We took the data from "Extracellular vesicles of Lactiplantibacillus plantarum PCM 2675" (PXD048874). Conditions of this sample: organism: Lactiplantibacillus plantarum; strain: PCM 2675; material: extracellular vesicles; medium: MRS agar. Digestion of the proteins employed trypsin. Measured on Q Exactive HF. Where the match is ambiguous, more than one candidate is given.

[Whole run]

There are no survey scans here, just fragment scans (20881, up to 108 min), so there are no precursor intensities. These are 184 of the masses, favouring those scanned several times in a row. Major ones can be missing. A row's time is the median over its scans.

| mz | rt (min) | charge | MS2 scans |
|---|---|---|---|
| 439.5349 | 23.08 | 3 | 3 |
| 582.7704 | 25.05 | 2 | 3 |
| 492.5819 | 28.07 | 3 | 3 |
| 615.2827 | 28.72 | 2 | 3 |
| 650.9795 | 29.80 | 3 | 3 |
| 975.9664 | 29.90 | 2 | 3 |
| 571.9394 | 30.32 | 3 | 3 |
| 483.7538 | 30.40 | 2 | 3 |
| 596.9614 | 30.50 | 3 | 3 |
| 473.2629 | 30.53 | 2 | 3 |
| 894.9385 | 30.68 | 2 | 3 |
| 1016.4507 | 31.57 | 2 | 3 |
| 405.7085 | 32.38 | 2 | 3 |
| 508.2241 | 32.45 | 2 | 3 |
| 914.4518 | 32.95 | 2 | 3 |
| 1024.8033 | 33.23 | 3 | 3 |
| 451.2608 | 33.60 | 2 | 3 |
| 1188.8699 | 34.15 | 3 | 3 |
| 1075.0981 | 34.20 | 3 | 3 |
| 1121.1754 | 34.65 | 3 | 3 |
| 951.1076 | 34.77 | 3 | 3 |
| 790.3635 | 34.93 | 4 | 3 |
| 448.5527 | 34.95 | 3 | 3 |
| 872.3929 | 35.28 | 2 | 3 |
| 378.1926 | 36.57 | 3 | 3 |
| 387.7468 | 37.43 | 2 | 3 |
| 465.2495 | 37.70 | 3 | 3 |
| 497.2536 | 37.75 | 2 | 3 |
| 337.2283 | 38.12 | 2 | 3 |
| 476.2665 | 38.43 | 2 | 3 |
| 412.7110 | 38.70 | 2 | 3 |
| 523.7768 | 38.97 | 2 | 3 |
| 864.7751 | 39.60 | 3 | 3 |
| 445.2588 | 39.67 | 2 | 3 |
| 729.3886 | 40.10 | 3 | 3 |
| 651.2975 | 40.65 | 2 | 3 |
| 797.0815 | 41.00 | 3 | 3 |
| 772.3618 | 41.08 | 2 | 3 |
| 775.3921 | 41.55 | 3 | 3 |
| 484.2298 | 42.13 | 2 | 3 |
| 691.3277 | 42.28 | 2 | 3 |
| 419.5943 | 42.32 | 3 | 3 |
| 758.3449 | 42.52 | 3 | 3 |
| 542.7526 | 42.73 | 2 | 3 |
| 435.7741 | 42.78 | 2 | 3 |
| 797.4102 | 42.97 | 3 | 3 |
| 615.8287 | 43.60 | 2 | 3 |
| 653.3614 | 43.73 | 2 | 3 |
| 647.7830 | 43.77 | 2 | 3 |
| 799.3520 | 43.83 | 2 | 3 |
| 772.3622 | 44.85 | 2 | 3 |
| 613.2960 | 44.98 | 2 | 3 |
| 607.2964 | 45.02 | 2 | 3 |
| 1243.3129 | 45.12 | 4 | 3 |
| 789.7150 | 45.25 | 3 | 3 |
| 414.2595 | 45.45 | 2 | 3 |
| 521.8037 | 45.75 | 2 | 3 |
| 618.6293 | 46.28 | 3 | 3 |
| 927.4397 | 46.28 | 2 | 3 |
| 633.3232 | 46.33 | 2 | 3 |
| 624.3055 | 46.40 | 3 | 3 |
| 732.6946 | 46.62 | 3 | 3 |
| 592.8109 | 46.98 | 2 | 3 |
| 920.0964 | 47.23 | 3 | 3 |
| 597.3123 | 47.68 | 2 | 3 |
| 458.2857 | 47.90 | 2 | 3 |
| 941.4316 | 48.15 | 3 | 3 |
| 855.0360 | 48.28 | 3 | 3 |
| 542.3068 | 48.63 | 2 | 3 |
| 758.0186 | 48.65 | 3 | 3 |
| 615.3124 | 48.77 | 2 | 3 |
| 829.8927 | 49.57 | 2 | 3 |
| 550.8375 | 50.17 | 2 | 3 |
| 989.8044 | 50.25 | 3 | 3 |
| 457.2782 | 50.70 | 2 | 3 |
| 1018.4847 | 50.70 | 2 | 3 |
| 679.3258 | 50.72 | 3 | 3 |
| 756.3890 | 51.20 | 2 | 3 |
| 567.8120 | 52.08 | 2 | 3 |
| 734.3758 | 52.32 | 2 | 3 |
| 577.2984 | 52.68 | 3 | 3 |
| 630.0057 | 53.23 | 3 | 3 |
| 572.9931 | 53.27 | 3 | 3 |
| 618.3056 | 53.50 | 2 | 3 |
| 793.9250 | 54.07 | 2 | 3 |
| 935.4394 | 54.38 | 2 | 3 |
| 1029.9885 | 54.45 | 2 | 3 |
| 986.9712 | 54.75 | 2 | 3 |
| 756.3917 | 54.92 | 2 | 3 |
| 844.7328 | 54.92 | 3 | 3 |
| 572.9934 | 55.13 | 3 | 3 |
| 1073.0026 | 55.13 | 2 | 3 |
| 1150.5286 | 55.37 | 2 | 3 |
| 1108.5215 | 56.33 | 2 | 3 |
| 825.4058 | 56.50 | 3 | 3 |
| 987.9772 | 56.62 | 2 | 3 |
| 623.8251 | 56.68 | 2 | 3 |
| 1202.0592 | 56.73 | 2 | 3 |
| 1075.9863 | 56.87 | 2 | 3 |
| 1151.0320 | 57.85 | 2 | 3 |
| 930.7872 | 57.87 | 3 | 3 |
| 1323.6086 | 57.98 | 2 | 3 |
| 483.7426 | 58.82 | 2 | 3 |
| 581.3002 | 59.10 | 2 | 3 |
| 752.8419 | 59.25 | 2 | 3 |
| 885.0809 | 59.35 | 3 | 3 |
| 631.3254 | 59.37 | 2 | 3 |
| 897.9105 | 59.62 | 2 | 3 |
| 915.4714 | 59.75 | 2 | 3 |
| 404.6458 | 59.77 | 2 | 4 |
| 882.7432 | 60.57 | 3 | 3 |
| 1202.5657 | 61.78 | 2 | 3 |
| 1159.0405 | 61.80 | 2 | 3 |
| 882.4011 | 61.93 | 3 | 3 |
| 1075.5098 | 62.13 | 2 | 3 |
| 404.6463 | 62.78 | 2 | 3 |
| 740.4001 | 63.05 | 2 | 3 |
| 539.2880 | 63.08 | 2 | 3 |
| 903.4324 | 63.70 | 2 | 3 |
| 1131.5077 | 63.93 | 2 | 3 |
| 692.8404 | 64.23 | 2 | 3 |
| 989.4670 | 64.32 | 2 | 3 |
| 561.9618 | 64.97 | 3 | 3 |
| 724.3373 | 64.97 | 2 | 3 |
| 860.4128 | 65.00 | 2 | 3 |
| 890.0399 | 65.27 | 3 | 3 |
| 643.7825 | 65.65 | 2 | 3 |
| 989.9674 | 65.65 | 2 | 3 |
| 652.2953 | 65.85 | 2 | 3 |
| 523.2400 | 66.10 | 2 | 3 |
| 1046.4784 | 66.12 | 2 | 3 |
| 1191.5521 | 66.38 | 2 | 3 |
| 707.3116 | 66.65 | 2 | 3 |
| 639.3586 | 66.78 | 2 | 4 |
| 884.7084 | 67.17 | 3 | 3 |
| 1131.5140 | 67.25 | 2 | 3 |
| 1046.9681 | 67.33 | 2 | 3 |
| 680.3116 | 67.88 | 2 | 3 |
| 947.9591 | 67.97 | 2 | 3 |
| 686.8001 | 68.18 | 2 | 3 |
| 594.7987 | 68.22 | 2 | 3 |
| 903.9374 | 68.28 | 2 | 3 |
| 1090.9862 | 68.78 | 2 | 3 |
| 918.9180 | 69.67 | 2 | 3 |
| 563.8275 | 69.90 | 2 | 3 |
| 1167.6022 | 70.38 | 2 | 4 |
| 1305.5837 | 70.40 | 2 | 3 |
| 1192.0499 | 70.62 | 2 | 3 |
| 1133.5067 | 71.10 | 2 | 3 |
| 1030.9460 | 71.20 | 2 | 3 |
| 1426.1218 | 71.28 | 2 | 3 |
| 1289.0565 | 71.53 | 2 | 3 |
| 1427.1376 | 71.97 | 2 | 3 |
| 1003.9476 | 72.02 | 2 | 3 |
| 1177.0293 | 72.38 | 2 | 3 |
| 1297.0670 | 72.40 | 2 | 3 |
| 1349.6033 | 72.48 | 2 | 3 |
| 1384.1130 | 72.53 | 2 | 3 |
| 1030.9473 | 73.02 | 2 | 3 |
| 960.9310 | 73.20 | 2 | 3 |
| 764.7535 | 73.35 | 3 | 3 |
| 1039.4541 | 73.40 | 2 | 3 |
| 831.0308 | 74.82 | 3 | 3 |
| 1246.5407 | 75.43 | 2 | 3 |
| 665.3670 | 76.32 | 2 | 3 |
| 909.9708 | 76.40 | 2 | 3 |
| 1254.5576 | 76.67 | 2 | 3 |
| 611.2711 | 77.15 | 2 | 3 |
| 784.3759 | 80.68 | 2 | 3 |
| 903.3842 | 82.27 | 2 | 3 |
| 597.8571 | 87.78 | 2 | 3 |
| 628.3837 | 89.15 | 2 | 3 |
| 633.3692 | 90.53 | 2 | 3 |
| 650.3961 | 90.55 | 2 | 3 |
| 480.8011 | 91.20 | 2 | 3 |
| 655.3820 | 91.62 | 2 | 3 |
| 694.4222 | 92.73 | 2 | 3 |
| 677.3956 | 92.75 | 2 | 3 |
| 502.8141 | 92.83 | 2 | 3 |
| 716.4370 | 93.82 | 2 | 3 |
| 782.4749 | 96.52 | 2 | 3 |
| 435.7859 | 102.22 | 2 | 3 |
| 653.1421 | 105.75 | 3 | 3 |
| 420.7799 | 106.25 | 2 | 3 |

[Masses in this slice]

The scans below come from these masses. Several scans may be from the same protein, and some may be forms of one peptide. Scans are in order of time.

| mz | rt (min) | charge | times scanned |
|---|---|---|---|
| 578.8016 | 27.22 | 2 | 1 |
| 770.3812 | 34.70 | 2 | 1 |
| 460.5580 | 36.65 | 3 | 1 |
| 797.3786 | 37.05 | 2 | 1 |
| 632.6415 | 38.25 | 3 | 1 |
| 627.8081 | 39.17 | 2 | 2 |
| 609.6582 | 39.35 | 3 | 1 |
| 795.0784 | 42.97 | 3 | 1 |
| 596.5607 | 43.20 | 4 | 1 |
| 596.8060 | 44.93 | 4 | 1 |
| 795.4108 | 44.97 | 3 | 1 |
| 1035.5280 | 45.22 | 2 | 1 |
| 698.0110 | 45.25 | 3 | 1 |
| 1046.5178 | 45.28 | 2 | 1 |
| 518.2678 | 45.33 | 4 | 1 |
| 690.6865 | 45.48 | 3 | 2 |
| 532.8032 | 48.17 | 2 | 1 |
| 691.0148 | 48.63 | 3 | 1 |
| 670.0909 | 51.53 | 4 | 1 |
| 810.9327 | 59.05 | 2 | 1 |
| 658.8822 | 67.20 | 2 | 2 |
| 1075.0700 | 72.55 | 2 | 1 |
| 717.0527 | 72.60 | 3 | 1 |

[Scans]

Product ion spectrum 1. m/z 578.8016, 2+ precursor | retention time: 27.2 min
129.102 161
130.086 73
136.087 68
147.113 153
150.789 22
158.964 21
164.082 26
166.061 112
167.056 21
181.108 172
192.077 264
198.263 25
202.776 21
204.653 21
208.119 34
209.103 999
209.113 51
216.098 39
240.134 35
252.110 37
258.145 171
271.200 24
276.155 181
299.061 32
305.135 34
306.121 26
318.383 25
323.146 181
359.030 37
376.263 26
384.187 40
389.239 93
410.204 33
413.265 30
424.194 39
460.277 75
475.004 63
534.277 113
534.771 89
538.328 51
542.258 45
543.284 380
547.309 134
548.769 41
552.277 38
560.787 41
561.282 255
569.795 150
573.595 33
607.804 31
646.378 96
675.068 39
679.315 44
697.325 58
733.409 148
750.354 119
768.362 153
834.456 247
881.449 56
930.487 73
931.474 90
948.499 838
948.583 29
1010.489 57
Peak assignments: {"y1": 147.113, "y2": 276.155, "y3": 389.239, "y4": 460.277, "y5": 547.309, "y6": 646.378, "y7": 733.409, "y8": 834.456, "y9": 948.499, "y10^2": 543.284, "b2": 209.103, "b3": 323.146, "b4": 424.194, "b7": 697.325, "b8": 768.362, "b9": 881.449, "b10": 1010.489, "y1-H2O": 129.102, "y1-NH3": 130.086, "y2-H2O": 258.145, "y9-H2O": 930.487, "y9-NH3": 931.474, "y10-H2O^2": 534.277, "y10-NH3^2": 534.771, "b3-H2O": 305.135, "b3-NH3": 306.121, "b7-H2O": 679.315, "b8-H2O": 750.354, "a2": 181.108, "prec-H2O^2": 569.795, "int NT": 216.098, "int HN": 252.110}
Putative peptide: AHNTSVSAIEK
Certainty: confident, 99%
Source protein: LysM domain-containing protein (C6Y08_08000, A0AAP5Q0T6, Lactiplantibacillus pentosus)

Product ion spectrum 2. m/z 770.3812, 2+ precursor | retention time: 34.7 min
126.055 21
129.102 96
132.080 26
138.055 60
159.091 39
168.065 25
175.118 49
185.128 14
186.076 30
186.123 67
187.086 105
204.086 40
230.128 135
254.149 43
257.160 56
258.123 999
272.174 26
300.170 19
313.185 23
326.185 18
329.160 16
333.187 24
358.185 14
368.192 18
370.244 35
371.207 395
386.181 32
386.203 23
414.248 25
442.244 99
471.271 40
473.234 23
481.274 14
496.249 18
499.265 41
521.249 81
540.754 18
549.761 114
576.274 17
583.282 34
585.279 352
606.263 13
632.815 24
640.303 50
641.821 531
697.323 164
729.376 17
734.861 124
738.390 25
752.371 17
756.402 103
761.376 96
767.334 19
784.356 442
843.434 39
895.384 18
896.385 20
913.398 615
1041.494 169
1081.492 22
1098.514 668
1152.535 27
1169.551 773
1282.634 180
Peak assignments: {"y1": 175.118, "y3": 333.187, "y4": 496.249, "y5": 583.282, "y6": 640.303, "y7": 697.323, "y8": 784.356, "y9": 913.398, "y10": 1041.494, "y10^2": 521.249, "y11": 1098.514, "y11^2": 549.761, "y12": 1169.551, "y12^2": 585.279, "y13": 1282.634, "y13^2": 641.821, "y14^2": 734.861, "b2": 258.123, "b3": 371.207, "b4": 442.244, "b5": 499.265, "b7": 756.402, "b8": 843.434, "y8-NH3": 767.334, "y9-H2O": 895.384, "y11-NH3": 1081.492, "y11-H2O^2": 540.754, "y12-NH3": 1152.535, "y12-H2O^2": 576.274, "y13-H2O^2": 632.815, "b7-H2O": 738.390, "a2": 230.128, "a4": 414.248, "a5": 471.271, "prec-H2O^2": 761.376, "int IA": 185.128, "int GK": 186.123, "int AGK": 257.160, "int WI-CO": 272.174, "int WI": 300.170, "int IAGK": 370.244, "int AGKE": 386.203, "imm(W)": 159.091, "y9-H2O+i": 896.385}
Putative peptide: AWIAGKESGGSYSAR
Certainty: confident, 99%
Source protein: LysM domain-containing protein (C6Y08_08000, A0AAP5Q0T6, Lactiplantibacillus pentosus)

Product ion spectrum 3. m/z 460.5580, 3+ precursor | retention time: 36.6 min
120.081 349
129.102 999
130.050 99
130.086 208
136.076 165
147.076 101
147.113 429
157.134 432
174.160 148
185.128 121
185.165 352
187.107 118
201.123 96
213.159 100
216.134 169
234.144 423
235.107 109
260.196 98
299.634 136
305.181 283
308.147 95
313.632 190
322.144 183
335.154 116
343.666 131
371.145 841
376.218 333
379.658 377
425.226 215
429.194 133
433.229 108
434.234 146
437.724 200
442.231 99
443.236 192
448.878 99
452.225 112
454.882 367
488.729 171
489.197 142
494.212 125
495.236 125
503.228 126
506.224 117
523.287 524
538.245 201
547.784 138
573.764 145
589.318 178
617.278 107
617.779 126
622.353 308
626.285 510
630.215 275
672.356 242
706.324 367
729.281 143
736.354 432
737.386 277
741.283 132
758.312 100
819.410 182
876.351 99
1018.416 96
Peak assignments: {"y1": 147.113, "y2": 234.144, "y3": 305.181, "y4": 376.218, "y5": 523.287, "y6": 622.353, "y7": 737.386, "y8^2": 437.724, "y9^2": 495.236, "y11^2": 626.285, "b4": 506.224, "b5^2": 322.144, "b6": 758.312, "b6^2": 379.658, "b7^2": 429.194, "b9^2": 538.245, "b10^2": 573.764, "b11^2": 617.278, "y1-H2O": 129.102, "y1-NH3": 130.086, "b4-NH3": 489.197, "b5-NH3^2": 313.632, "b6-NH3": 741.283, "b6-NH3^2": 371.145, "b8-NH3^2": 494.212, "a2": 216.134, "prec-NH3^3": 454.882, "imm(F)": 120.081, "b11^2+i": 617.779}
Putative peptide: KDFDHDVFAASK
Certainty: confident, 99%
Source protein: Manganese ABC transporter substrate-binding lipoprotein (JH395_10665, Q8GH69, Lactiplantibacillus plantarum)

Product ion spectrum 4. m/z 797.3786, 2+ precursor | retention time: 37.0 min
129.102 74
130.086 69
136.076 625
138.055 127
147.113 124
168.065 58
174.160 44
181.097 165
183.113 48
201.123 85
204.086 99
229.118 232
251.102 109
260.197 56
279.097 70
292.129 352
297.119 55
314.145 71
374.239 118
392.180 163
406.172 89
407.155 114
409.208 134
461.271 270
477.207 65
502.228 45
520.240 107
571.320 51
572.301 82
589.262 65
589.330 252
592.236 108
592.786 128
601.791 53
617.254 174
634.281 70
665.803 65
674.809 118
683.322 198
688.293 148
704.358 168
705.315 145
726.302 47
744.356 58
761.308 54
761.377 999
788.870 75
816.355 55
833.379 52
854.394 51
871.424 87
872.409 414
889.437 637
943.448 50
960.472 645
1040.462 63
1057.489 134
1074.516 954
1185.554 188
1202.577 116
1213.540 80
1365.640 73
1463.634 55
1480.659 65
Peak assignments: {"y1": 147.113, "y2": 260.197, "y3": 374.239, "y4": 461.271, "y5": 589.330, "y6": 704.358, "y7": 761.377, "y8": 889.437, "y9": 960.472, "y10": 1074.516, "y11": 1202.577, "y11^2": 601.791, "y12": 1365.640, "y12^2": 683.322, "y13": 1480.659, "b2": 229.118, "b3": 392.180, "b4": 520.240, "b5": 634.281, "b6": 705.315, "b7": 833.379, "y1-H2O": 129.102, "y1-NH3": 130.086, "y5-H2O": 571.320, "y5-NH3": 572.301, "y7-NH3": 744.356, "y8-H2O": 871.424, "y8-NH3": 872.409, "y9-NH3": 943.448, "y10-NH3": 1057.489, "y11-NH3": 1185.554, "y11-H2O^2": 592.786, "y12-NH3^2": 674.809, "y13-NH3": 1463.634, "b4-H2O": 502.228, "b5-NH3": 617.254, "b6-NH3": 688.293, "b7-NH3": 816.355, "a2": 201.123, "prec-NH3^2": 788.870, "int DY-CO": 251.102, "int DY": 279.097, "int YQ": 292.129, "int QNA": 314.145, "int YQN": 406.172, "int DYQ": 407.155, "int YQNA": 477.207, "imm(Y)": 136.076}
Putative peptide: IDYQNAQGDQSNLK
Certainty: confident, 99%
Source protein: Peptide ABC transporter substrate-binding protein (LPJSA22_02336, A0A1E3KTY8, Lactiplantibacillus plantarum)

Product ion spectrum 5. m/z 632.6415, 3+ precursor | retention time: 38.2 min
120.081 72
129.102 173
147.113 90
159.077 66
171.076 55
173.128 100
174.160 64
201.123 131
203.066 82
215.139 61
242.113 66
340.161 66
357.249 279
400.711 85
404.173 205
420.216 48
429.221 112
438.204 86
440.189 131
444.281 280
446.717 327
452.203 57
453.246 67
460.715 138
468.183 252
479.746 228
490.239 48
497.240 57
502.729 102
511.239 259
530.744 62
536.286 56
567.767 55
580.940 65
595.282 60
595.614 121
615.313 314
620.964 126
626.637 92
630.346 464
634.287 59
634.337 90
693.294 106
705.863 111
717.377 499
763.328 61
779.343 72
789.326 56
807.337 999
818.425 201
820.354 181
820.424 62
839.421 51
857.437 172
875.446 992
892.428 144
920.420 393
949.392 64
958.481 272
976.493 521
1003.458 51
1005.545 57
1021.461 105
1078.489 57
Peak assignments: {"y1": 147.113, "y3": 357.249, "y4": 444.281, "y6": 630.346, "y7": 717.377, "y8": 818.425, "y9": 875.446, "y10": 976.493, "b2": 203.066, "b4": 468.183, "b7": 693.294, "b8": 807.337, "b8^2": 404.173, "b9": 920.420, "b9^2": 460.715, "b10": 1021.461, "b10^2": 511.239, "b11": 1078.489, "y1-H2O": 129.102, "y8-H2O^2": 400.711, "y9-H2O": 857.437, "y9-H2O^2": 429.221, "y10-H2O": 958.481, "y10-H2O^2": 479.746, "y11-H2O^2": 536.286, "y15-H2O^2": 705.863, "b8-H2O": 789.326, "b9-NH3^2": 452.203, "b10-H2O": 1003.458, "b10-NH3^2": 502.729, "b11-H2O^2": 530.744, "a4": 440.189, "a8": 779.343, "a9": 892.428, "prec-H2O^3": 626.637, "int TG": 159.077, "int IT": 215.139, "int PGAN": 340.161, "int PGANI": 453.246}
Putative peptide: SDQHPGANITGTSGESPLK
Certainty: confident, 99%
Source protein: Peptide ABC transporter substrate-binding protein (LPJSA22_02336, A0A1E3KTY8, Lactiplantibacillus plantarum)

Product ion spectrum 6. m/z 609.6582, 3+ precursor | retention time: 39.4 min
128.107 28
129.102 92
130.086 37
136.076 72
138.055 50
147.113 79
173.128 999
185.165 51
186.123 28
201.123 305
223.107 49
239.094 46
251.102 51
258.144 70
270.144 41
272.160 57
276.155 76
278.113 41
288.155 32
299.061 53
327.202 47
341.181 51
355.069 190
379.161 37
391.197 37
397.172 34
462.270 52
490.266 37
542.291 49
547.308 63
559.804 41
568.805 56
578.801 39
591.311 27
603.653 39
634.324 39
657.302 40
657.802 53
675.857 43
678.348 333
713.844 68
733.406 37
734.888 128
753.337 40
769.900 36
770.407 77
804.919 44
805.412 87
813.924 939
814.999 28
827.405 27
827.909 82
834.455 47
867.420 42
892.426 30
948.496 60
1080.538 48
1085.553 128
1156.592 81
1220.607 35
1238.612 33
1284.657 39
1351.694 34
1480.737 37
Compared with scan 1, this peptide measures about 670.36 Da heavier. The peaks in common include that scan's y1, y2, y5, y7, y8 and y9.
Peak assignments: {"y1": 147.113, "y2": 276.155, "y5": 547.308, "y7": 733.406, "y8": 834.455, "y9": 948.496, "y10": 1085.553, "y11": 1156.592, "y11^2": 578.801, "y12": 1284.657, "y13^2": 678.348, "y14^2": 734.888, "y15^2": 770.407, "y16^2": 813.924, "b2": 201.123, "b3": 288.155, "y1-H2O": 129.102, "y1-NH3": 130.086, "y2-H2O": 258.144, "y16-H2O^2": 804.919, "y16-NH3^2": 805.412, "b3-H2O": 270.144, "b4-H2O": 341.181, "a2": 173.128, "prec-H2O^3": 603.653, "int SAI": 272.160}
Putative peptide: TVSAIAQAHNTSVSAIEK
Certainty: confident, 99%
Source protein: LysM domain-containing protein (C6Y08_08000, A0AAP5Q0T6, Lactiplantibacillus pentosus)

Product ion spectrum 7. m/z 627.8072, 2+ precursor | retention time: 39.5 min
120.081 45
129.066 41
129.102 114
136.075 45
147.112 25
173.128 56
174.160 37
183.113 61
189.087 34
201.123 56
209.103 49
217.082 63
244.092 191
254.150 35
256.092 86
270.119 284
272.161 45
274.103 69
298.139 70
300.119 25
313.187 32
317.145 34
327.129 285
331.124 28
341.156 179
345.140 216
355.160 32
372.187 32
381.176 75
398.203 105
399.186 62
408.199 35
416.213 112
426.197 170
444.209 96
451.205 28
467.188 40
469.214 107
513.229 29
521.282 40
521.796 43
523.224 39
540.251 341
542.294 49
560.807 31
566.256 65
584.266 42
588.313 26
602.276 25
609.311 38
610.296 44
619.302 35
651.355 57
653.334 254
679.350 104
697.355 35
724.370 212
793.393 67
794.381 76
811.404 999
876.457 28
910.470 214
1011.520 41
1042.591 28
Peak assignments: {"y2": 270.119, "y3": 341.156, "y4": 469.214, "y5": 540.251, "y6": 653.334, "y7": 724.370, "y8": 811.404, "y9": 910.470, "y10": 1011.520, "b2": 129.066, "b3": 244.092, "b4": 345.140, "b5": 444.209, "b7": 602.276, "y4-H2O": 451.205, "y5-NH3": 523.224, "y8-H2O": 793.393, "y8-NH3": 794.381, "b4-H2O": 327.129, "b5-H2O": 426.197, "b6-H2O": 513.229, "b7-H2O": 584.266, "b8-H2O": 697.355, "a4": 317.145, "a5": 416.213, "int TV-CO": 173.128, "int TV-H2O": 183.113, "int DT-CO": 189.087, "int TV": 201.123, "int AH": 209.103, "int DT": 217.082, "int SAI-H2O": 254.150, "int GDT-H2O": 256.092, "int SAI": 272.161, "int GDT": 274.103, "int IAQ": 313.187, "int AQAH": 408.199}
Putative peptide: AGDTVSAIAQAHN
Certainty: confident, 99%
Source protein: LysM domain-containing protein (C6Y08_08000, A0AAP5Q0T6, Lactiplantibacillus pentosus)

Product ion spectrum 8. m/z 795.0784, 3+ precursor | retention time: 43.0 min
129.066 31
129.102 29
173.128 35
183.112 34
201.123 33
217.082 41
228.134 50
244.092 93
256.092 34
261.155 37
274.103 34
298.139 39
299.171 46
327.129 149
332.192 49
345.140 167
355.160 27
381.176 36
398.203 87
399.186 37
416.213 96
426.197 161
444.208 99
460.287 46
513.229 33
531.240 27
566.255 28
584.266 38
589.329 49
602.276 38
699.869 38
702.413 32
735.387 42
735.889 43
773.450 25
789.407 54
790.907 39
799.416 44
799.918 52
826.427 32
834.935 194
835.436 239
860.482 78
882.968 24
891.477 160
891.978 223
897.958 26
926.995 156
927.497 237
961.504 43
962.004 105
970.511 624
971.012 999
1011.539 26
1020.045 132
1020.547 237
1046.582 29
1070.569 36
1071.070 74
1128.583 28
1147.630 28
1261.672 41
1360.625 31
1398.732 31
Against scan 7, the neutral mass is about 1128.61 Da heavier. The peaks in common include that scan's b2, b3, b4, b5 and b7. Shifted by that mass: scan 7's y2 to 1398.732 (y13 here).
Peak assignments: {"y2": 261.155, "y3": 332.192, "y4": 460.287, "y5": 589.329, "y6": 702.413, "y7": 773.450, "y8": 860.482, "y10": 1046.582, "y11": 1147.630, "y12": 1261.672, "y13": 1398.732, "y13^2": 699.869, "y14^2": 735.387, "y15^2": 799.416, "y16^2": 834.935, "y17^2": 891.477, "y18^2": 926.995, "y19^2": 970.511, "y20^2": 1020.045, "y21^2": 1070.569, "b2": 129.066, "b3": 244.092, "b4": 345.140, "b5": 444.208, "b6": 531.240, "b7": 602.276, "b19^2": 897.958, "y1-H2O": 129.102, "y15-NH3^2": 790.907, "y16-NH3^2": 826.427, "y17-NH3^2": 882.968, "y19-H2O^2": 961.504, "y19-NH3^2": 962.004, "y20-NH3^2": 1011.539, "b4-H2O": 327.129, "b5-H2O": 426.197, "b6-H2O": 513.229, "b7-H2O": 584.266, "a5": 416.213, "prec-NH3^3": 789.407, "int TV-CO": 173.128, "int TV-H2O": 183.112, "int TV": 201.123, "int DT": 217.082, "int GDT-H2O": 256.092, "int GDT": 274.103, "y14^2+i": 735.889, "y15^2+i": 799.918, "y16^2+i": 835.436, "y17^2+i": 891.978, "y18^2+i": 927.497, "y19^2+i": 971.012, "y20^2+i": 1020.547, "y21^2+i": 1071.070}
Putative peptide: AGDTVSAIAQAHNTSVSAIEKANK
Certainty: confident, 99%
Source protein: LysM domain-containing protein (C6Y08_08000, A0AAP5Q0T6, Lactiplantibacillus pentosus)

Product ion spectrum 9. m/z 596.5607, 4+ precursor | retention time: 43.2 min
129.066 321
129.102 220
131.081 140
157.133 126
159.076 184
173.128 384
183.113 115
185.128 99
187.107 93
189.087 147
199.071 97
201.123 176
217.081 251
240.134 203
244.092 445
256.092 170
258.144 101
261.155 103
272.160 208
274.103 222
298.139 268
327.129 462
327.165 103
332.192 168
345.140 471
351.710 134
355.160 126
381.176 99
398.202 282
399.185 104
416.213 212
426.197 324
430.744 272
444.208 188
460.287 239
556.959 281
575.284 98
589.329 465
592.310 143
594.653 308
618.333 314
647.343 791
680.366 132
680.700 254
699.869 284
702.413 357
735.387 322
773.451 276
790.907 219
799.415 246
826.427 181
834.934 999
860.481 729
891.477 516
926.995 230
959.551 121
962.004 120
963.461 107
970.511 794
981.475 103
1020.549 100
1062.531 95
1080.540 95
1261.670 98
Same neutral mass as scan 8, at another charge and at about the same time. Recurring here: that scan's y12, y13^2, y14^2, y15^2, y16^2, y17^2, y18^2 and y19^2.
Peak assignments: {"y2": 261.155, "y2^2": 131.081, "y3": 332.192, "y4": 460.287, "y5": 589.329, "y6": 702.413, "y6^2": 351.710, "y7": 773.451, "y8": 860.481, "y8^2": 430.744, "y9": 959.551, "y12": 1261.670, "y13^2": 699.869, "y14^2": 735.387, "y15^2": 799.415, "y16^2": 834.934, "y16^3": 556.959, "y17^2": 891.477, "y17^3": 594.653, "y18^2": 926.995, "y18^3": 618.333, "y19^2": 970.511, "y19^3": 647.343, "y20^3": 680.366, "b2": 129.066, "b3": 244.092, "b4": 345.140, "b5": 444.208, "y1-H2O": 129.102, "y15-NH3^2": 790.907, "y16-NH3^2": 826.427, "y19-NH3^2": 962.004, "b4-H2O": 327.129, "b5-H2O": 426.197, "a5": 416.213, "int AI-CO": 157.133, "int SA": 159.076, "int TV-CO": 173.128, "int TV-H2O": 183.113, "int AI": 185.128, "int VS": 187.107, "int TS": 189.087, "int DT-H2O": 199.071, "int TV": 201.123, "int DT": 217.081, "int EK-H2O": 240.134, "int GDT-H2O": 256.092, "int EK": 258.144, "int SAI": 272.160, "int GDT": 274.103, "y20^3+i": 680.700}
Putative peptide: AGDTVSAIAQAHNTSVSAIEKANK
Certainty: confident, 99%
Source protein: LysM domain-containing protein (C6Y08_08000, A0AAP5Q0T6, Lactiplantibacillus pentosus)

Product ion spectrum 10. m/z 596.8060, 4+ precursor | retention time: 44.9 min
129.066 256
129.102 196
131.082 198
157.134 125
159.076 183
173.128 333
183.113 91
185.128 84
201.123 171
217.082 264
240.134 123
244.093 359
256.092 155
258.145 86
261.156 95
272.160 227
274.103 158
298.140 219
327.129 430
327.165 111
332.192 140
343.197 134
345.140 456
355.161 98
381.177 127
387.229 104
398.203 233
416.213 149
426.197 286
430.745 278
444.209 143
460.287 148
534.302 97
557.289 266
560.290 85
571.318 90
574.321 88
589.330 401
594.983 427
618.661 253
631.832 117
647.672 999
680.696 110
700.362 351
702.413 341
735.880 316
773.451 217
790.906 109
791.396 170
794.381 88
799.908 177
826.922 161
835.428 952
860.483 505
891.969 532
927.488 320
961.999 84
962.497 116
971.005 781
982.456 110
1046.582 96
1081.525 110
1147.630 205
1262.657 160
Against scan 9, this peptide measures about 0.98 Da heavier. The peaks in common include scan 9's y2^2, y3, y4, y5, y6, y7, y8 and y8^2. Shifted by that mass, divided by the ion's charge: scan 9's y12 to 1262.657, y13^2 to 700.362, y14^2 to 735.880, y15^2 to 799.908, y16^2 to 835.428.
Peak assignments: {"y2": 261.156, "y2^2": 131.082, "y3": 332.192, "y4": 460.287, "y5": 589.330, "y6": 702.413, "y7": 773.451, "y7^2": 387.229, "y8": 860.483, "y8^2": 430.745, "y10": 1046.582, "y11": 1147.630, "y11^2": 574.321, "y12": 1262.657, "y12^2": 631.832, "y13^2": 700.362, "y14^2": 735.880, "y15^2": 799.908, "y16^2": 835.428, "y16^3": 557.289, "y17^2": 891.969, "y17^3": 594.983, "y18^2": 927.488, "y18^3": 618.661, "y19^2": 971.005, "y19^3": 647.672, "y20^3": 680.696, "b2": 129.066, "b3": 244.093, "b4": 345.140, "b5": 444.209, "y1-H2O": 129.102, "y5-H2O": 571.318, "y6-NH3^2": 343.197, "y15-H2O^2": 790.906, "y15-NH3^2": 791.396, "y16-NH3^2": 826.922, "y19-H2O^2": 961.999, "y19-NH3^2": 962.497, "b4-H2O": 327.129, "b5-H2O": 426.197, "a5": 416.213, "int AI-CO": 157.134, "int SA": 159.076, "int TV-CO": 173.128, "int TV-H2O": 183.113, "int AI": 185.128, "int TV": 201.123, "int DT": 217.082, "int EK-H2O": 240.134, "int GDT-H2O": 256.092, "int EK": 258.145, "int SAI": 272.160, "int GDT": 274.103}
Putative peptide: AGDTVSAIAQAHN[Deamidated]TSVSAIEKANK
Certainty: confident, 99%
Source protein: LysM domain-containing protein (C6Y08_08000, A0AAP5Q0T6, Lactiplantibacillus pentosus)

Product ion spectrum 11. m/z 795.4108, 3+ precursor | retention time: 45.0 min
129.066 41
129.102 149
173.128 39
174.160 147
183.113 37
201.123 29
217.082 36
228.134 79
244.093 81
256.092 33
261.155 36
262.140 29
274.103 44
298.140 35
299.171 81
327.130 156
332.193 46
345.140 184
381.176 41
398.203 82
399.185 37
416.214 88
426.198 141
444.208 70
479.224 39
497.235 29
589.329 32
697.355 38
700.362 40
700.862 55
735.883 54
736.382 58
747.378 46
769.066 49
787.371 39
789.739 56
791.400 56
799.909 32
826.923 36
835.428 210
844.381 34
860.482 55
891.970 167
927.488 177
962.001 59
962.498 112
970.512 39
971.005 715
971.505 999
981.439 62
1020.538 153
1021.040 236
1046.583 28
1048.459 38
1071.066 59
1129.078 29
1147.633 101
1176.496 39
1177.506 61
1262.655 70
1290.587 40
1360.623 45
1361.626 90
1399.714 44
The same neutral mass as scan 10, in a different charge state and at about the same time. The peaks in common include that scan's y12, y13^2, y14^2, y15^2, y16^2, y17^2, y18^2 and y19^2.
Peak assignments: {"y2": 261.155, "y3": 332.193, "y5": 589.329, "y8": 860.482, "y10": 1046.583, "y11": 1147.633, "y12": 1262.655, "y13": 1399.714, "y13^2": 700.362, "y14^2": 735.883, "y15^2": 799.909, "y16^2": 835.428, "y17^2": 891.970, "y18^2": 927.488, "y19^2": 971.005, "y20^2": 1020.538, "y21^2": 1071.066, "b2": 129.066, "b3": 244.093, "b4": 345.140, "b5": 444.208, "y1-H2O": 129.102, "y15-NH3^2": 791.400, "y19-H2O^2": 962.001, "y19-NH3^2": 962.498, "b4-H2O": 327.130, "b5-H2O": 426.198, "b8-H2O": 697.355, "a5": 416.214, "int TV-CO": 173.128, "int TV-H2O": 183.113, "int TV": 201.123, "int DT": 217.082, "int GDT-H2O": 256.092, "int GDT": 274.103, "y13^2+i": 700.862, "y14^2+i": 736.382, "y19^2+i": 971.505, "y20^2+i": 1021.040}
Putative peptide: AGDTVSAIAQAHN[Deamidated]TSVSAIEKANK
Certainty: fairly confident, 90%
Source protein: LysM domain-containing protein (C6Y08_08000, A0AAP5Q0T6, Lactiplantibacillus pentosus)

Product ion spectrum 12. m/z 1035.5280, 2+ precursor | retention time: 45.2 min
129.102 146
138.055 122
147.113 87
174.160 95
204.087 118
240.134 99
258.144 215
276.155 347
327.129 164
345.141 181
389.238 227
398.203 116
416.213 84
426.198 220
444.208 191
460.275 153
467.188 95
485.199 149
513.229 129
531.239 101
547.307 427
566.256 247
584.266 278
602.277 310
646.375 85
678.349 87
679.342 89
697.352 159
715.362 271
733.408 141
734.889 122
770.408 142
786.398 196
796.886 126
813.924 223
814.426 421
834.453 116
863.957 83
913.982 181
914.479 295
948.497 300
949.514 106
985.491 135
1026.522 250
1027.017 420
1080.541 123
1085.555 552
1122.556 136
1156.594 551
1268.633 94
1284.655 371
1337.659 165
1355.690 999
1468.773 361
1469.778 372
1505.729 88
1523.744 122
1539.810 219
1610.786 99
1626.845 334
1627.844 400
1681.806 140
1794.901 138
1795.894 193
Against scan 6, the neutral mass is about 243.09 Da heavier. The peaks in common include that scan's y9, y10, y11, y12, y13^2, y14^2, y15^2 and y16^2. Shifted by that mass: that scan's b2 to 444.208 (b5 here), b3 to 531.239 (b6 here).
Peak assignments: {"y1": 147.113, "y2": 276.155, "y3": 389.238, "y4": 460.275, "y5": 547.307, "y6": 646.375, "y7": 733.408, "y8": 834.453, "y9": 948.497, "y10": 1085.555, "y11": 1156.594, "y12": 1284.655, "y13": 1355.690, "y13^2": 678.349, "y14": 1468.773, "y14^2": 734.889, "y15": 1539.810, "y15^2": 770.408, "y16": 1626.845, "y16^2": 813.924, "y18^2": 913.982, "b4": 345.141, "b5": 444.208, "b6": 531.239, "b7": 602.277, "b8": 715.362, "b9": 786.398, "b11": 985.491, "b12": 1122.556, "b16": 1523.744, "b17": 1610.786, "b18": 1681.806, "b19": 1794.901, "y1-H2O": 129.102, "y2-H2O": 258.144, "b4-H2O": 327.129, "b5-H2O": 426.198, "b6-H2O": 513.229, "b7-H2O": 584.266, "b8-H2O": 697.352, "b16-H2O": 1505.729, "b17-H2O^2": 796.886, "a5": 416.213, "prec-H2O^2": 1026.522, "prec-NH3^2": 1027.017, "y16^2+i": 814.426, "y18^2+i": 914.479, "y14+i": 1469.778, "y16+i": 1627.844, "b19+i": 1795.894}
Putative peptide: AGDTVSAIAQAHNTSVSAIEK
Certainty: confident, 99%
Source protein: LysM domain-containing protein (C6Y08_08000, A0AAP5Q0T6, Lactiplantibacillus pentosus)

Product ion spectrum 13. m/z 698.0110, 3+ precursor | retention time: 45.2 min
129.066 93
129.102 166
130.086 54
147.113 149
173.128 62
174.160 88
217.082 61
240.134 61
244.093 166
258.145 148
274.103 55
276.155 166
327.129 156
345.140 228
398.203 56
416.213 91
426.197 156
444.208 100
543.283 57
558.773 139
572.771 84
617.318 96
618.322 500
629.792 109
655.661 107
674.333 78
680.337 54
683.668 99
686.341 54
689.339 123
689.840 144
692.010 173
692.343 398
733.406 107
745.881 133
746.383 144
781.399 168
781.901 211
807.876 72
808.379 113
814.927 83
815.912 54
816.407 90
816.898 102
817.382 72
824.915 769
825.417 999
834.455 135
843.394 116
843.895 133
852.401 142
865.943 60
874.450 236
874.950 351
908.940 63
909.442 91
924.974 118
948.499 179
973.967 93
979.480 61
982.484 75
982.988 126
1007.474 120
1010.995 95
Peak assignments: none made
Putative peptide: not identified

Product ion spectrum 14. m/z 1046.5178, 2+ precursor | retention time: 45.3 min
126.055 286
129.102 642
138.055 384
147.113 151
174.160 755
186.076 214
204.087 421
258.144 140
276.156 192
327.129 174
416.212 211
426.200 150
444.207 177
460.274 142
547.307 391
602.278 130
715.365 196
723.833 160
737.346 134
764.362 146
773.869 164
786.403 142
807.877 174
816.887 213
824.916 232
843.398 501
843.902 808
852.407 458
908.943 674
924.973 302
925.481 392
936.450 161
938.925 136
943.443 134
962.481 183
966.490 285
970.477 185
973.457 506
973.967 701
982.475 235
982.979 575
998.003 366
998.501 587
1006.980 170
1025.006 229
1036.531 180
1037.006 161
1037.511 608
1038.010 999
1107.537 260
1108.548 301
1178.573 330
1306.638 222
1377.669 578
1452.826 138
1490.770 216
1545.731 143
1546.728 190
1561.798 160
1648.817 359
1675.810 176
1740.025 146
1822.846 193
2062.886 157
Peak assignments: none made
Putative peptide: unassigned

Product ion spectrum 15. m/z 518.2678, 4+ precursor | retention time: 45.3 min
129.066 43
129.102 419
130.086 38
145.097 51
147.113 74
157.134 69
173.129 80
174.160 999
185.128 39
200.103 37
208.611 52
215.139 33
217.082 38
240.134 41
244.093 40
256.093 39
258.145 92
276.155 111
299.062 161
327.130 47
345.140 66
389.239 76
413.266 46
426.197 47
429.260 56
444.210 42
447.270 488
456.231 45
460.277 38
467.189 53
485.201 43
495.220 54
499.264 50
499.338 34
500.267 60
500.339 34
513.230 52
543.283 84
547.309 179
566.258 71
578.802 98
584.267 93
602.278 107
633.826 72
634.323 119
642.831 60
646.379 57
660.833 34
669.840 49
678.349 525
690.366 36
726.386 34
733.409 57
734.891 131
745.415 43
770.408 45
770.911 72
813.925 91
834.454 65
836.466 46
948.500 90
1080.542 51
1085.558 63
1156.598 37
The same neutral mass as scan 12, at another charge and at about the same time. Recurring here: scan 12's y8, y9, y10, y11, y13^2, y14^2, y15^2 and y16^2.
Peak assignments: {"y1": 147.113, "y2": 276.155, "y3": 389.239, "y4": 460.277, "y5": 547.309, "y6": 646.379, "y7": 733.409, "y8": 834.454, "y9": 948.500, "y10": 1085.558, "y10^2": 543.283, "y11": 1156.598, "y11^2": 578.802, "y12^2": 642.831, "y13^2": 678.349, "y14^2": 734.891, "y15^2": 770.408, "y16^2": 813.925, "b2": 129.066, "b3": 244.093, "b4": 345.140, "b5": 444.210, "b7": 602.278, "y1-H2O": 129.102, "y1-NH3": 130.086, "y2-H2O": 258.145, "y12-H2O^2": 633.826, "y12-NH3^2": 634.323, "y13-NH3^2": 669.840, "b4-H2O": 327.130, "b5-H2O": 426.197, "b6-H2O": 513.230, "b7-H2O": 584.267, "int AI-CO": 157.134, "int AI": 185.128, "int AQ": 200.103, "int DT": 217.082, "y15^2+i": 770.911}
Putative peptide: AGDTVSAIAQAHNTSVSAIEK
Certainty: confident, 99%
Source protein: LysM domain-containing protein (C6Y08_08000, A0AAP5Q0T6, Lactiplantibacillus pentosus)

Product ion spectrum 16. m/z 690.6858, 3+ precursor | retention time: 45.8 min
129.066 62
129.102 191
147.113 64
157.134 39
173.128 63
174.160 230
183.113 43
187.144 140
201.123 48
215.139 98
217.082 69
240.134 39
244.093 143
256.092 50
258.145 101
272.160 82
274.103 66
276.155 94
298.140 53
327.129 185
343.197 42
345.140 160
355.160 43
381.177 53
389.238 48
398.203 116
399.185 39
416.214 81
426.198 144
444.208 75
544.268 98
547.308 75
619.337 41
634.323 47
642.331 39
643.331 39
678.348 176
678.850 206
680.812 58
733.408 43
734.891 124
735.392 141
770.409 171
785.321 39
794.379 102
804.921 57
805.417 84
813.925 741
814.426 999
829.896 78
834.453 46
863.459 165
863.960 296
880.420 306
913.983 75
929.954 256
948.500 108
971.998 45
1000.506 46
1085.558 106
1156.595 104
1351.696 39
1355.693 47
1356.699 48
Same neutral mass as scan 12, at another charge. Shared peaks include scan 12's y10, y11, y13, y13^2, y14^2, y15^2, y16^2 and y18^2.
Peak assignments: {"y1": 147.113, "y2": 276.155, "y3": 389.238, "y5": 547.308, "y7": 733.408, "y8": 834.453, "y9": 948.500, "y10": 1085.558, "y11": 1156.595, "y13": 1355.693, "y13^2": 678.348, "y14^2": 734.891, "y15^2": 770.409, "y16^2": 813.925, "y17^2": 863.459, "y18^2": 913.983, "b2": 129.066, "b3": 244.093, "b4": 345.140, "b5": 444.208, "y1-H2O": 129.102, "y2-H2O": 258.145, "y12-NH3^2": 634.323, "y16-H2O^2": 804.921, "y16-NH3^2": 805.417, "b4-H2O": 327.129, "b5-H2O": 426.198, "a5": 416.214, "int TV-CO": 173.128, "int TV-H2O": 183.113, "int TV": 201.123, "int DT": 217.082, "int GDT-H2O": 256.092, "int SAI": 272.160, "int GDT": 274.103, "int SAIA": 343.197, "y13^2+i": 678.850, "y14^2+i": 735.392, "y16^2+i": 814.426, "y17^2+i": 863.960, "y13+i": 1356.699}
Putative peptide: AGDTVSAIAQAHNTSVSAIEK
Certainty: confident, 99%
Source protein: LysM domain-containing protein (C6Y08_08000, A0AAP5Q0T6, Lactiplantibacillus pentosus)

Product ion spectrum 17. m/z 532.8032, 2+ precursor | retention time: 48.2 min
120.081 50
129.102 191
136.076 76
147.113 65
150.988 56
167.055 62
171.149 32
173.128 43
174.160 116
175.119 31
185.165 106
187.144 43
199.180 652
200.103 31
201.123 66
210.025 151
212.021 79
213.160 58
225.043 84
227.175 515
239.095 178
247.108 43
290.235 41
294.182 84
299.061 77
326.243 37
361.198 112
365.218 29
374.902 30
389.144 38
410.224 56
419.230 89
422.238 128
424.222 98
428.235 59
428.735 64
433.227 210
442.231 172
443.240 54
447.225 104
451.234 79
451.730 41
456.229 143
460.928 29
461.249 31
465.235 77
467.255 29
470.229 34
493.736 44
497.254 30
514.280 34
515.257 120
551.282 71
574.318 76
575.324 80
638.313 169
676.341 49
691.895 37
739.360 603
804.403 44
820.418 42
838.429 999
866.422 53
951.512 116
Peak assignments: {"y1": 147.113, "y2": 294.182, "y3": 365.218, "y4": 422.238, "y5": 551.282, "y6": 638.313, "y7": 739.360, "y8": 838.429, "y9": 951.512, "b2": 227.175, "b3": 326.243, "y1-H2O": 129.102, "y8-H2O": 820.418, "y9-H2O^2": 467.255, "a2": 199.180, "int VT-CO": 173.128, "int LV-CO": 185.165, "int VT": 201.123, "int LV": 213.160, "imm(F)": 120.081}
Putative peptide: LLVTSEGAFK
Certainty: confident, 99%
Source protein: Manganese ABC transporter substrate-binding lipoprotein (JH395_10665, Q8GH69, Lactiplantibacillus plantarum)

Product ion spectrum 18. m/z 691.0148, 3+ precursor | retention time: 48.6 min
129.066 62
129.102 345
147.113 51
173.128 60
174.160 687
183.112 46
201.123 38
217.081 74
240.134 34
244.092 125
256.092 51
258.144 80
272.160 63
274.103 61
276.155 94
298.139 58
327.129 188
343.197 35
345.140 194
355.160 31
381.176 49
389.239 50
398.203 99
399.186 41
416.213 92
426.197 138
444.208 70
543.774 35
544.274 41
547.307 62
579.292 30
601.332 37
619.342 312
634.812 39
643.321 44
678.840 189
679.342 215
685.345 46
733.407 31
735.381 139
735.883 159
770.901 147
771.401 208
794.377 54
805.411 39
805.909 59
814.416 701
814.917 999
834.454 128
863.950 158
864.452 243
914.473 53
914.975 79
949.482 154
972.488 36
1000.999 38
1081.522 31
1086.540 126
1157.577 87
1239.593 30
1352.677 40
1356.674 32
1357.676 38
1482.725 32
Relative to scan 15, this peptide measures about 0.98 Da heavier. The peaks in common include that scan's b4, b5, y1, y2, y3, y5, y7 and y8. Moved by the same mass, divided by the ion's charge: scan 15's y9 to 949.482, y10 to 1086.540, y10^2 to 543.774, y11 to 1157.577, y11^2 to 579.292.
Peak assignments: {"y1": 147.113, "y2": 276.155, "y3": 389.239, "y5": 547.307, "y7": 733.407, "y8": 834.454, "y9": 949.482, "y10": 1086.540, "y10^2": 543.774, "y11": 1157.577, "y11^2": 579.292, "y12^2": 643.321, "y13": 1356.674, "y13^2": 678.840, "y14^2": 735.381, "y15^2": 770.901, "y16^2": 814.416, "y17^2": 863.950, "b2": 129.066, "b3": 244.092, "b4": 345.140, "b5": 444.208, "y1-H2O": 129.102, "y2-H2O": 258.144, "y12-NH3^2": 634.812, "y16-H2O^2": 805.411, "y16-NH3^2": 805.909, "b4-H2O": 327.129, "b5-H2O": 426.197, "a5": 416.213, "prec-NH3^3": 685.345, "int TV-CO": 173.128, "int TV-H2O": 183.112, "int TV": 201.123, "int DT": 217.081, "int GDT-H2O": 256.092, "int SAI": 272.160, "int GDT": 274.103, "int SAIA": 343.197, "y10^2+i": 544.274, "y13^2+i": 679.342, "y14^2+i": 735.883, "y15^2+i": 771.401, "y16^2+i": 814.917, "y17^2+i": 864.452, "y13+i": 1357.676}
Putative peptide: AGDTVSAIAQAHN[Deamidated]TSVSAIEK
Certainty: confident, 99%
Source protein: LysM domain-containing protein (C6Y08_08000, A0AAP5Q0T6, Lactiplantibacillus pentosus)

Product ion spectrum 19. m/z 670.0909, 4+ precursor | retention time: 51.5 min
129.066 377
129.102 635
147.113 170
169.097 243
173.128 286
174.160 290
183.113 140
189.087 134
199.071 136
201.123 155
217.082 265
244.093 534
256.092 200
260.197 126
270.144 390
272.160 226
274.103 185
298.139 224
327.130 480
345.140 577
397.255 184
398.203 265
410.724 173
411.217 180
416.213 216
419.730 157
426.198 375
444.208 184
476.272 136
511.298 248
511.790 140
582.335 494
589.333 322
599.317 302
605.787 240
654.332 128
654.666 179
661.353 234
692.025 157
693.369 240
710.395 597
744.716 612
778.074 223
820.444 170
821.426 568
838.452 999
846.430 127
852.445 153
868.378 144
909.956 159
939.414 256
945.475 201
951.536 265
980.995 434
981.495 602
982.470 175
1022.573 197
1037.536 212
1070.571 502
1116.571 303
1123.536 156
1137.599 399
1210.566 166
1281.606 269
Peak assignments: {"y1": 147.113, "y2": 260.197, "y3": 397.255, "y4": 511.298, "y5": 582.335, "y6": 710.395, "y7": 838.452, "y7^2": 419.730, "y8": 951.536, "y8^2": 476.272, "y9": 1022.573, "y9^2": 511.790, "y10": 1137.599, "y15^2": 852.445, "y16^2": 909.956, "y17^2": 945.475, "y18^2": 980.995, "y18^3": 654.332, "y19^2": 1037.536, "y19^3": 692.025, "y21^2": 1116.571, "y21^3": 744.716, "b2": 129.066, "b3": 244.093, "b4": 345.140, "b5": 444.208, "y1-H2O": 129.102, "y6-NH3": 693.369, "y7-NH3": 821.426, "y7-NH3^2": 411.217, "b4-H2O": 327.130, "b5-H2O": 426.198, "a5": 416.213, "int TV-CO": 173.128, "int TV-H2O": 183.113, "int DT-CO": 189.087, "int DT-H2O": 199.071, "int TV": 201.123, "int DT": 217.082, "int GDT-H2O": 256.092, "int SAI": 272.160, "int GDT": 274.103, "y18^3+i": 654.666, "y18^2+i": 981.495}
Putative peptide: AGDTVSAIAADHNTTIDAIQQANHLK picked at isotope +2
Certainty: confident, 99%
Source protein: a variant or close relative of LysM domain-containing protein (C6Y08_08000, A0AAP5Q0T6, Lactiplantibacillus pentosus)

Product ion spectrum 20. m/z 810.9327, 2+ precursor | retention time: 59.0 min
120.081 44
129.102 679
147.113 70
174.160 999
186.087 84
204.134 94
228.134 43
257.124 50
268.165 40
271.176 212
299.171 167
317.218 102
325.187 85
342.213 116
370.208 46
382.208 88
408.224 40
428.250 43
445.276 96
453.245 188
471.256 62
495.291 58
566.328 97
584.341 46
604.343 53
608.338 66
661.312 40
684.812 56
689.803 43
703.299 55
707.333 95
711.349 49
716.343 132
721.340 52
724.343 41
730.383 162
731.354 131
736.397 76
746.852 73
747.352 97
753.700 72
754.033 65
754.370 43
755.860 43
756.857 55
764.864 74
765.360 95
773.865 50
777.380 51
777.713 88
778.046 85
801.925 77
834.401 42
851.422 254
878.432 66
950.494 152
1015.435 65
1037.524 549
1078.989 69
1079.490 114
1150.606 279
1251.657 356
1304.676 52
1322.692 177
Peak assignments: {"y1": 147.113, "y2": 204.134, "y3": 317.218, "y4": 445.276, "y5": 608.338, "y6": 736.397, "y7": 851.422, "y8": 950.494, "y9": 1037.524, "y10": 1150.606, "y11": 1251.657, "y12": 1322.692, "b3": 186.087, "b4": 299.171, "b5": 370.208, "b6": 471.256, "b7": 584.341, "y1-H2O": 129.102, "y4-NH3": 428.250, "y7-NH3": 834.401, "y12-H2O": 1304.676, "b6-H2O": 453.245, "b7-H2O": 566.328, "a4": 271.176, "a5": 342.213, "prec-H2O^2": 801.925, "int GGL": 228.134}
Putative peptide: AGGLATLSVDQYQLGK
Certainty: confident, 99%
Source protein: Peptide ABC transporter substrate-binding protein (LPJSA22_02336, A0A1E3KTY8, Lactiplantibacillus plantarum)

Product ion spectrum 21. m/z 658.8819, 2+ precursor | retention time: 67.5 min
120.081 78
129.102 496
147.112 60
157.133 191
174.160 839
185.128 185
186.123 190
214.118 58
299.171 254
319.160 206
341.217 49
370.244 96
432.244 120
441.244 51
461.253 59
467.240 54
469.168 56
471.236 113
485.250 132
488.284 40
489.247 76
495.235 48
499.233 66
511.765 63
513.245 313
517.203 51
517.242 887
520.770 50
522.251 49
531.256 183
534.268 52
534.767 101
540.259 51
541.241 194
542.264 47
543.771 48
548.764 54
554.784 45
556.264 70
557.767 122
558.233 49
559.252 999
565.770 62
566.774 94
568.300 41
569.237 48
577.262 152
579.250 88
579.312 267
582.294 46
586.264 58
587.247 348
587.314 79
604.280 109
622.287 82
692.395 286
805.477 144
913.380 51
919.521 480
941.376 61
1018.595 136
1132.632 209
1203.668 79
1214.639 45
Peak assignments: {"y1": 147.112, "y3": 319.160, "y4": 432.244, "y5": 579.312, "y6": 692.395, "y7": 805.477, "y8": 919.521, "y9": 1018.595, "y10": 1132.632, "y11": 1203.668, "b2": 185.128, "b3": 299.171, "y1-H2O": 129.102, "a2": 157.133, "int NLI": 341.217, "int NVNL": 441.244, "int NLIF": 488.284, "imm(F)": 120.081}
Putative peptide: LANVNLIFIGDK
Certainty: confident, 99%
Source protein: LysM domain-containing protein (C6Y08_08000, A0AAP5Q0T6, Lactiplantibacillus pentosus)

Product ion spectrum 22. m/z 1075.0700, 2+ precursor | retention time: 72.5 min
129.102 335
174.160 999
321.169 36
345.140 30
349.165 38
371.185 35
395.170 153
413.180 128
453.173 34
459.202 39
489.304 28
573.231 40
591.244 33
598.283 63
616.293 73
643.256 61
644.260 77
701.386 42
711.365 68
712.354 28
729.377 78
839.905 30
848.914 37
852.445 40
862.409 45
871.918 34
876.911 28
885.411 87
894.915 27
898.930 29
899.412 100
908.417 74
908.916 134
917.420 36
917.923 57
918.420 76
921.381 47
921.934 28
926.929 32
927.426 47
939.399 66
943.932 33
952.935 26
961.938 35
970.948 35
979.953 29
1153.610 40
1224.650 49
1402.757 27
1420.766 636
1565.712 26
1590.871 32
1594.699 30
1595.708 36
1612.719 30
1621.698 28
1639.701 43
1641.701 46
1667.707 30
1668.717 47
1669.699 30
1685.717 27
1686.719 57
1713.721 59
Peak assignments: {"y5": 489.304, "y8": 852.445, "y11": 1153.610, "y12": 1224.650, "y14": 1420.766, "y16": 1590.871, "b6": 616.293, "b7": 729.377, "y1-H2O": 129.102, "y14-H2O": 1402.757, "b6-H2O": 598.283, "b7-H2O": 711.365, "b7-NH3": 712.354, "a7": 701.386, "int SQE": 345.140}
Putative peptide: LSQETGIPVASTIFTDSLAAK
Certainty: fairly confident, 90%
Source protein: Manganese ABC transporter substrate-binding lipoprotein (JH395_10665, Q8GH69, Lactiplantibacillus plantarum)

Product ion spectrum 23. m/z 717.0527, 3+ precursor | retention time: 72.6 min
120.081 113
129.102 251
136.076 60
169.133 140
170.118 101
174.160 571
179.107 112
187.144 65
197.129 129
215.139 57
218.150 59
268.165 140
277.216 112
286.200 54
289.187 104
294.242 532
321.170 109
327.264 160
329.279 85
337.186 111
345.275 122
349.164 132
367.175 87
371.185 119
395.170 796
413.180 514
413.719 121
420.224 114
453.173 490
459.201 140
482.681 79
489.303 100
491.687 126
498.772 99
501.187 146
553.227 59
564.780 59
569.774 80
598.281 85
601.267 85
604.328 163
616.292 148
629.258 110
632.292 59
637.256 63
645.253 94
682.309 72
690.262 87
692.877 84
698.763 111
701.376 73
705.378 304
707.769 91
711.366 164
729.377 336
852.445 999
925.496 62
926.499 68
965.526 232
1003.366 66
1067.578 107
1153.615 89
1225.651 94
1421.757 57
Same neutral mass as scan 22, in a different charge state and at about the same time. Shared peaks include that scan's b6, b7, y5, y8 and y11.
Peak assignments: {"y2": 218.150, "y3": 289.187, "y5": 489.303, "y6": 604.328, "y7": 705.378, "y8": 852.445, "y9": 965.526, "y11": 1153.615, "b6": 616.292, "b7": 729.377, "b9": 925.496, "y1-H2O": 129.102, "b6-H2O": 598.281, "int GIP": 268.165, "imm(F)": 120.081, "b9+i": 926.499}
Putative peptide: LSQETGIPVASTIFTDSLAAK
Certainty: confident, 99%
Source protein: Manganese ABC transporter substrate-binding lipoprotein (JH395_10665, Q8GH69, Lactiplantibacillus plantarum)

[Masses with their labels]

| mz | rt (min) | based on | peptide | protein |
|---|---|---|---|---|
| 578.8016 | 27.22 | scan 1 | AHNTSVSAIEK | LysM domain-containing protein (A0AAP5Q0T6) |
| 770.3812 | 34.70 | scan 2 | AWIAGKESGGSYSAR | LysM domain-containing protein (A0AAP5Q0T6) |
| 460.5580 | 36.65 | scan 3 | KDFDHDVFAASK | Manganese ABC transporter substrate-binding lipoprotein (Q8GH69) |
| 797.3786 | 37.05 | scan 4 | IDYQNAQGDQSNLK | Peptide ABC transporter substrate-binding protein (A0A1E3KTY8) |
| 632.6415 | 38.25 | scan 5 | SDQHPGANITGTSGESPLK | Peptide ABC transporter substrate-binding protein (A0A1E3KTY8) |
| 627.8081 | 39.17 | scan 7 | AGDTVSAIAQAHN | LysM domain-containing protein (A0AAP5Q0T6) |
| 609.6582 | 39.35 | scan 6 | TVSAIAQAHNTSVSAIEK | LysM domain-containing protein (A0AAP5Q0T6) |
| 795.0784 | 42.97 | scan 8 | AGDTVSAIAQAHNTSVSAIEKANK | LysM domain-containing protein (A0AAP5Q0T6) |
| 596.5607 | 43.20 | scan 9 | AGDTVSAIAQAHNTSVSAIEKANK | LysM domain-containing protein (A0AAP5Q0T6) |
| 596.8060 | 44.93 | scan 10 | AGDTVSAIAQAHN[Deamidated]TSVSAIEKANK | LysM domain-containing protein (A0AAP5Q0T6) |
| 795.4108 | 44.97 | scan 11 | AGDTVSAIAQAHN[Deamidated]TSVSAIEKANK | LysM domain-containing protein (A0AAP5Q0T6) |
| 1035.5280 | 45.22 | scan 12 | AGDTVSAIAQAHNTSVSAIEK | LysM domain-containing protein (A0AAP5Q0T6) |
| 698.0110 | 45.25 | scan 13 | not assigned | - |
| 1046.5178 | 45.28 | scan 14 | not assigned | - |
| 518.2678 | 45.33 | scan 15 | AGDTVSAIAQAHNTSVSAIEK | LysM domain-containing protein (A0AAP5Q0T6) |
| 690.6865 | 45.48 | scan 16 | AGDTVSAIAQAHNTSVSAIEK | LysM domain-containing protein (A0AAP5Q0T6) |
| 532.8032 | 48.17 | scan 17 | LLVTSEGAFK | Manganese ABC transporter substrate-binding lipoprotein (Q8GH69) |
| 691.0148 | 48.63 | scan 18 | AGDTVSAIAQAHN[Deamidated]TSVSAIEK | LysM domain-containing protein (A0AAP5Q0T6) |
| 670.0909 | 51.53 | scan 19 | AGDTVSAIAADHNTTIDAIQQANHLK picked at isotope +2 | a variant or close relative of LysM domain-containing protein (A0AAP5Q0T6) |
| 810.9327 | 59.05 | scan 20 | AGGLATLSVDQYQLGK | Peptide ABC transporter substrate-binding protein (A0A1E3KTY8) |
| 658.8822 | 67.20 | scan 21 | LANVNLIFIGDK | LysM domain-containing protein (A0AAP5Q0T6) |
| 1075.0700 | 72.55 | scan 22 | LSQETGIPVASTIFTDSLAAK | Manganese ABC transporter substrate-binding lipoprotein (Q8GH69) |
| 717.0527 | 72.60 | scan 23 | LSQETGIPVASTIFTDSLAAK | Manganese ABC transporter substrate-binding lipoprotein (Q8GH69) |

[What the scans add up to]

- Scans 1, 2, 6, 7, 8, 9, 10, 11, 12, 15, 16, 18, 19 and 21: 8 peptides of LysM domain-containing protein (C6Y08_08000, A0AAP5Q0T6, Lactiplantibacillus pentosus) or of its close relatives.
- Scans 3, 17, 22 and 23: 3 peptides of Manganese ABC transporter substrate-binding lipoprotein (JH395_10665, Q8GH69, Lactiplantibacillus plantarum). These scans cover residues 114-125, 203-212 and 268-288 of its 313 residues.
- Scans 4, 5 and 20: 3 peptides of Peptide ABC transporter substrate-binding protein (LPJSA22_02336, A0A1E3KTY8, Lactiplantibacillus plantarum). These scans cover residues 74-87, 138-156 and 262-277 of its 335 residues.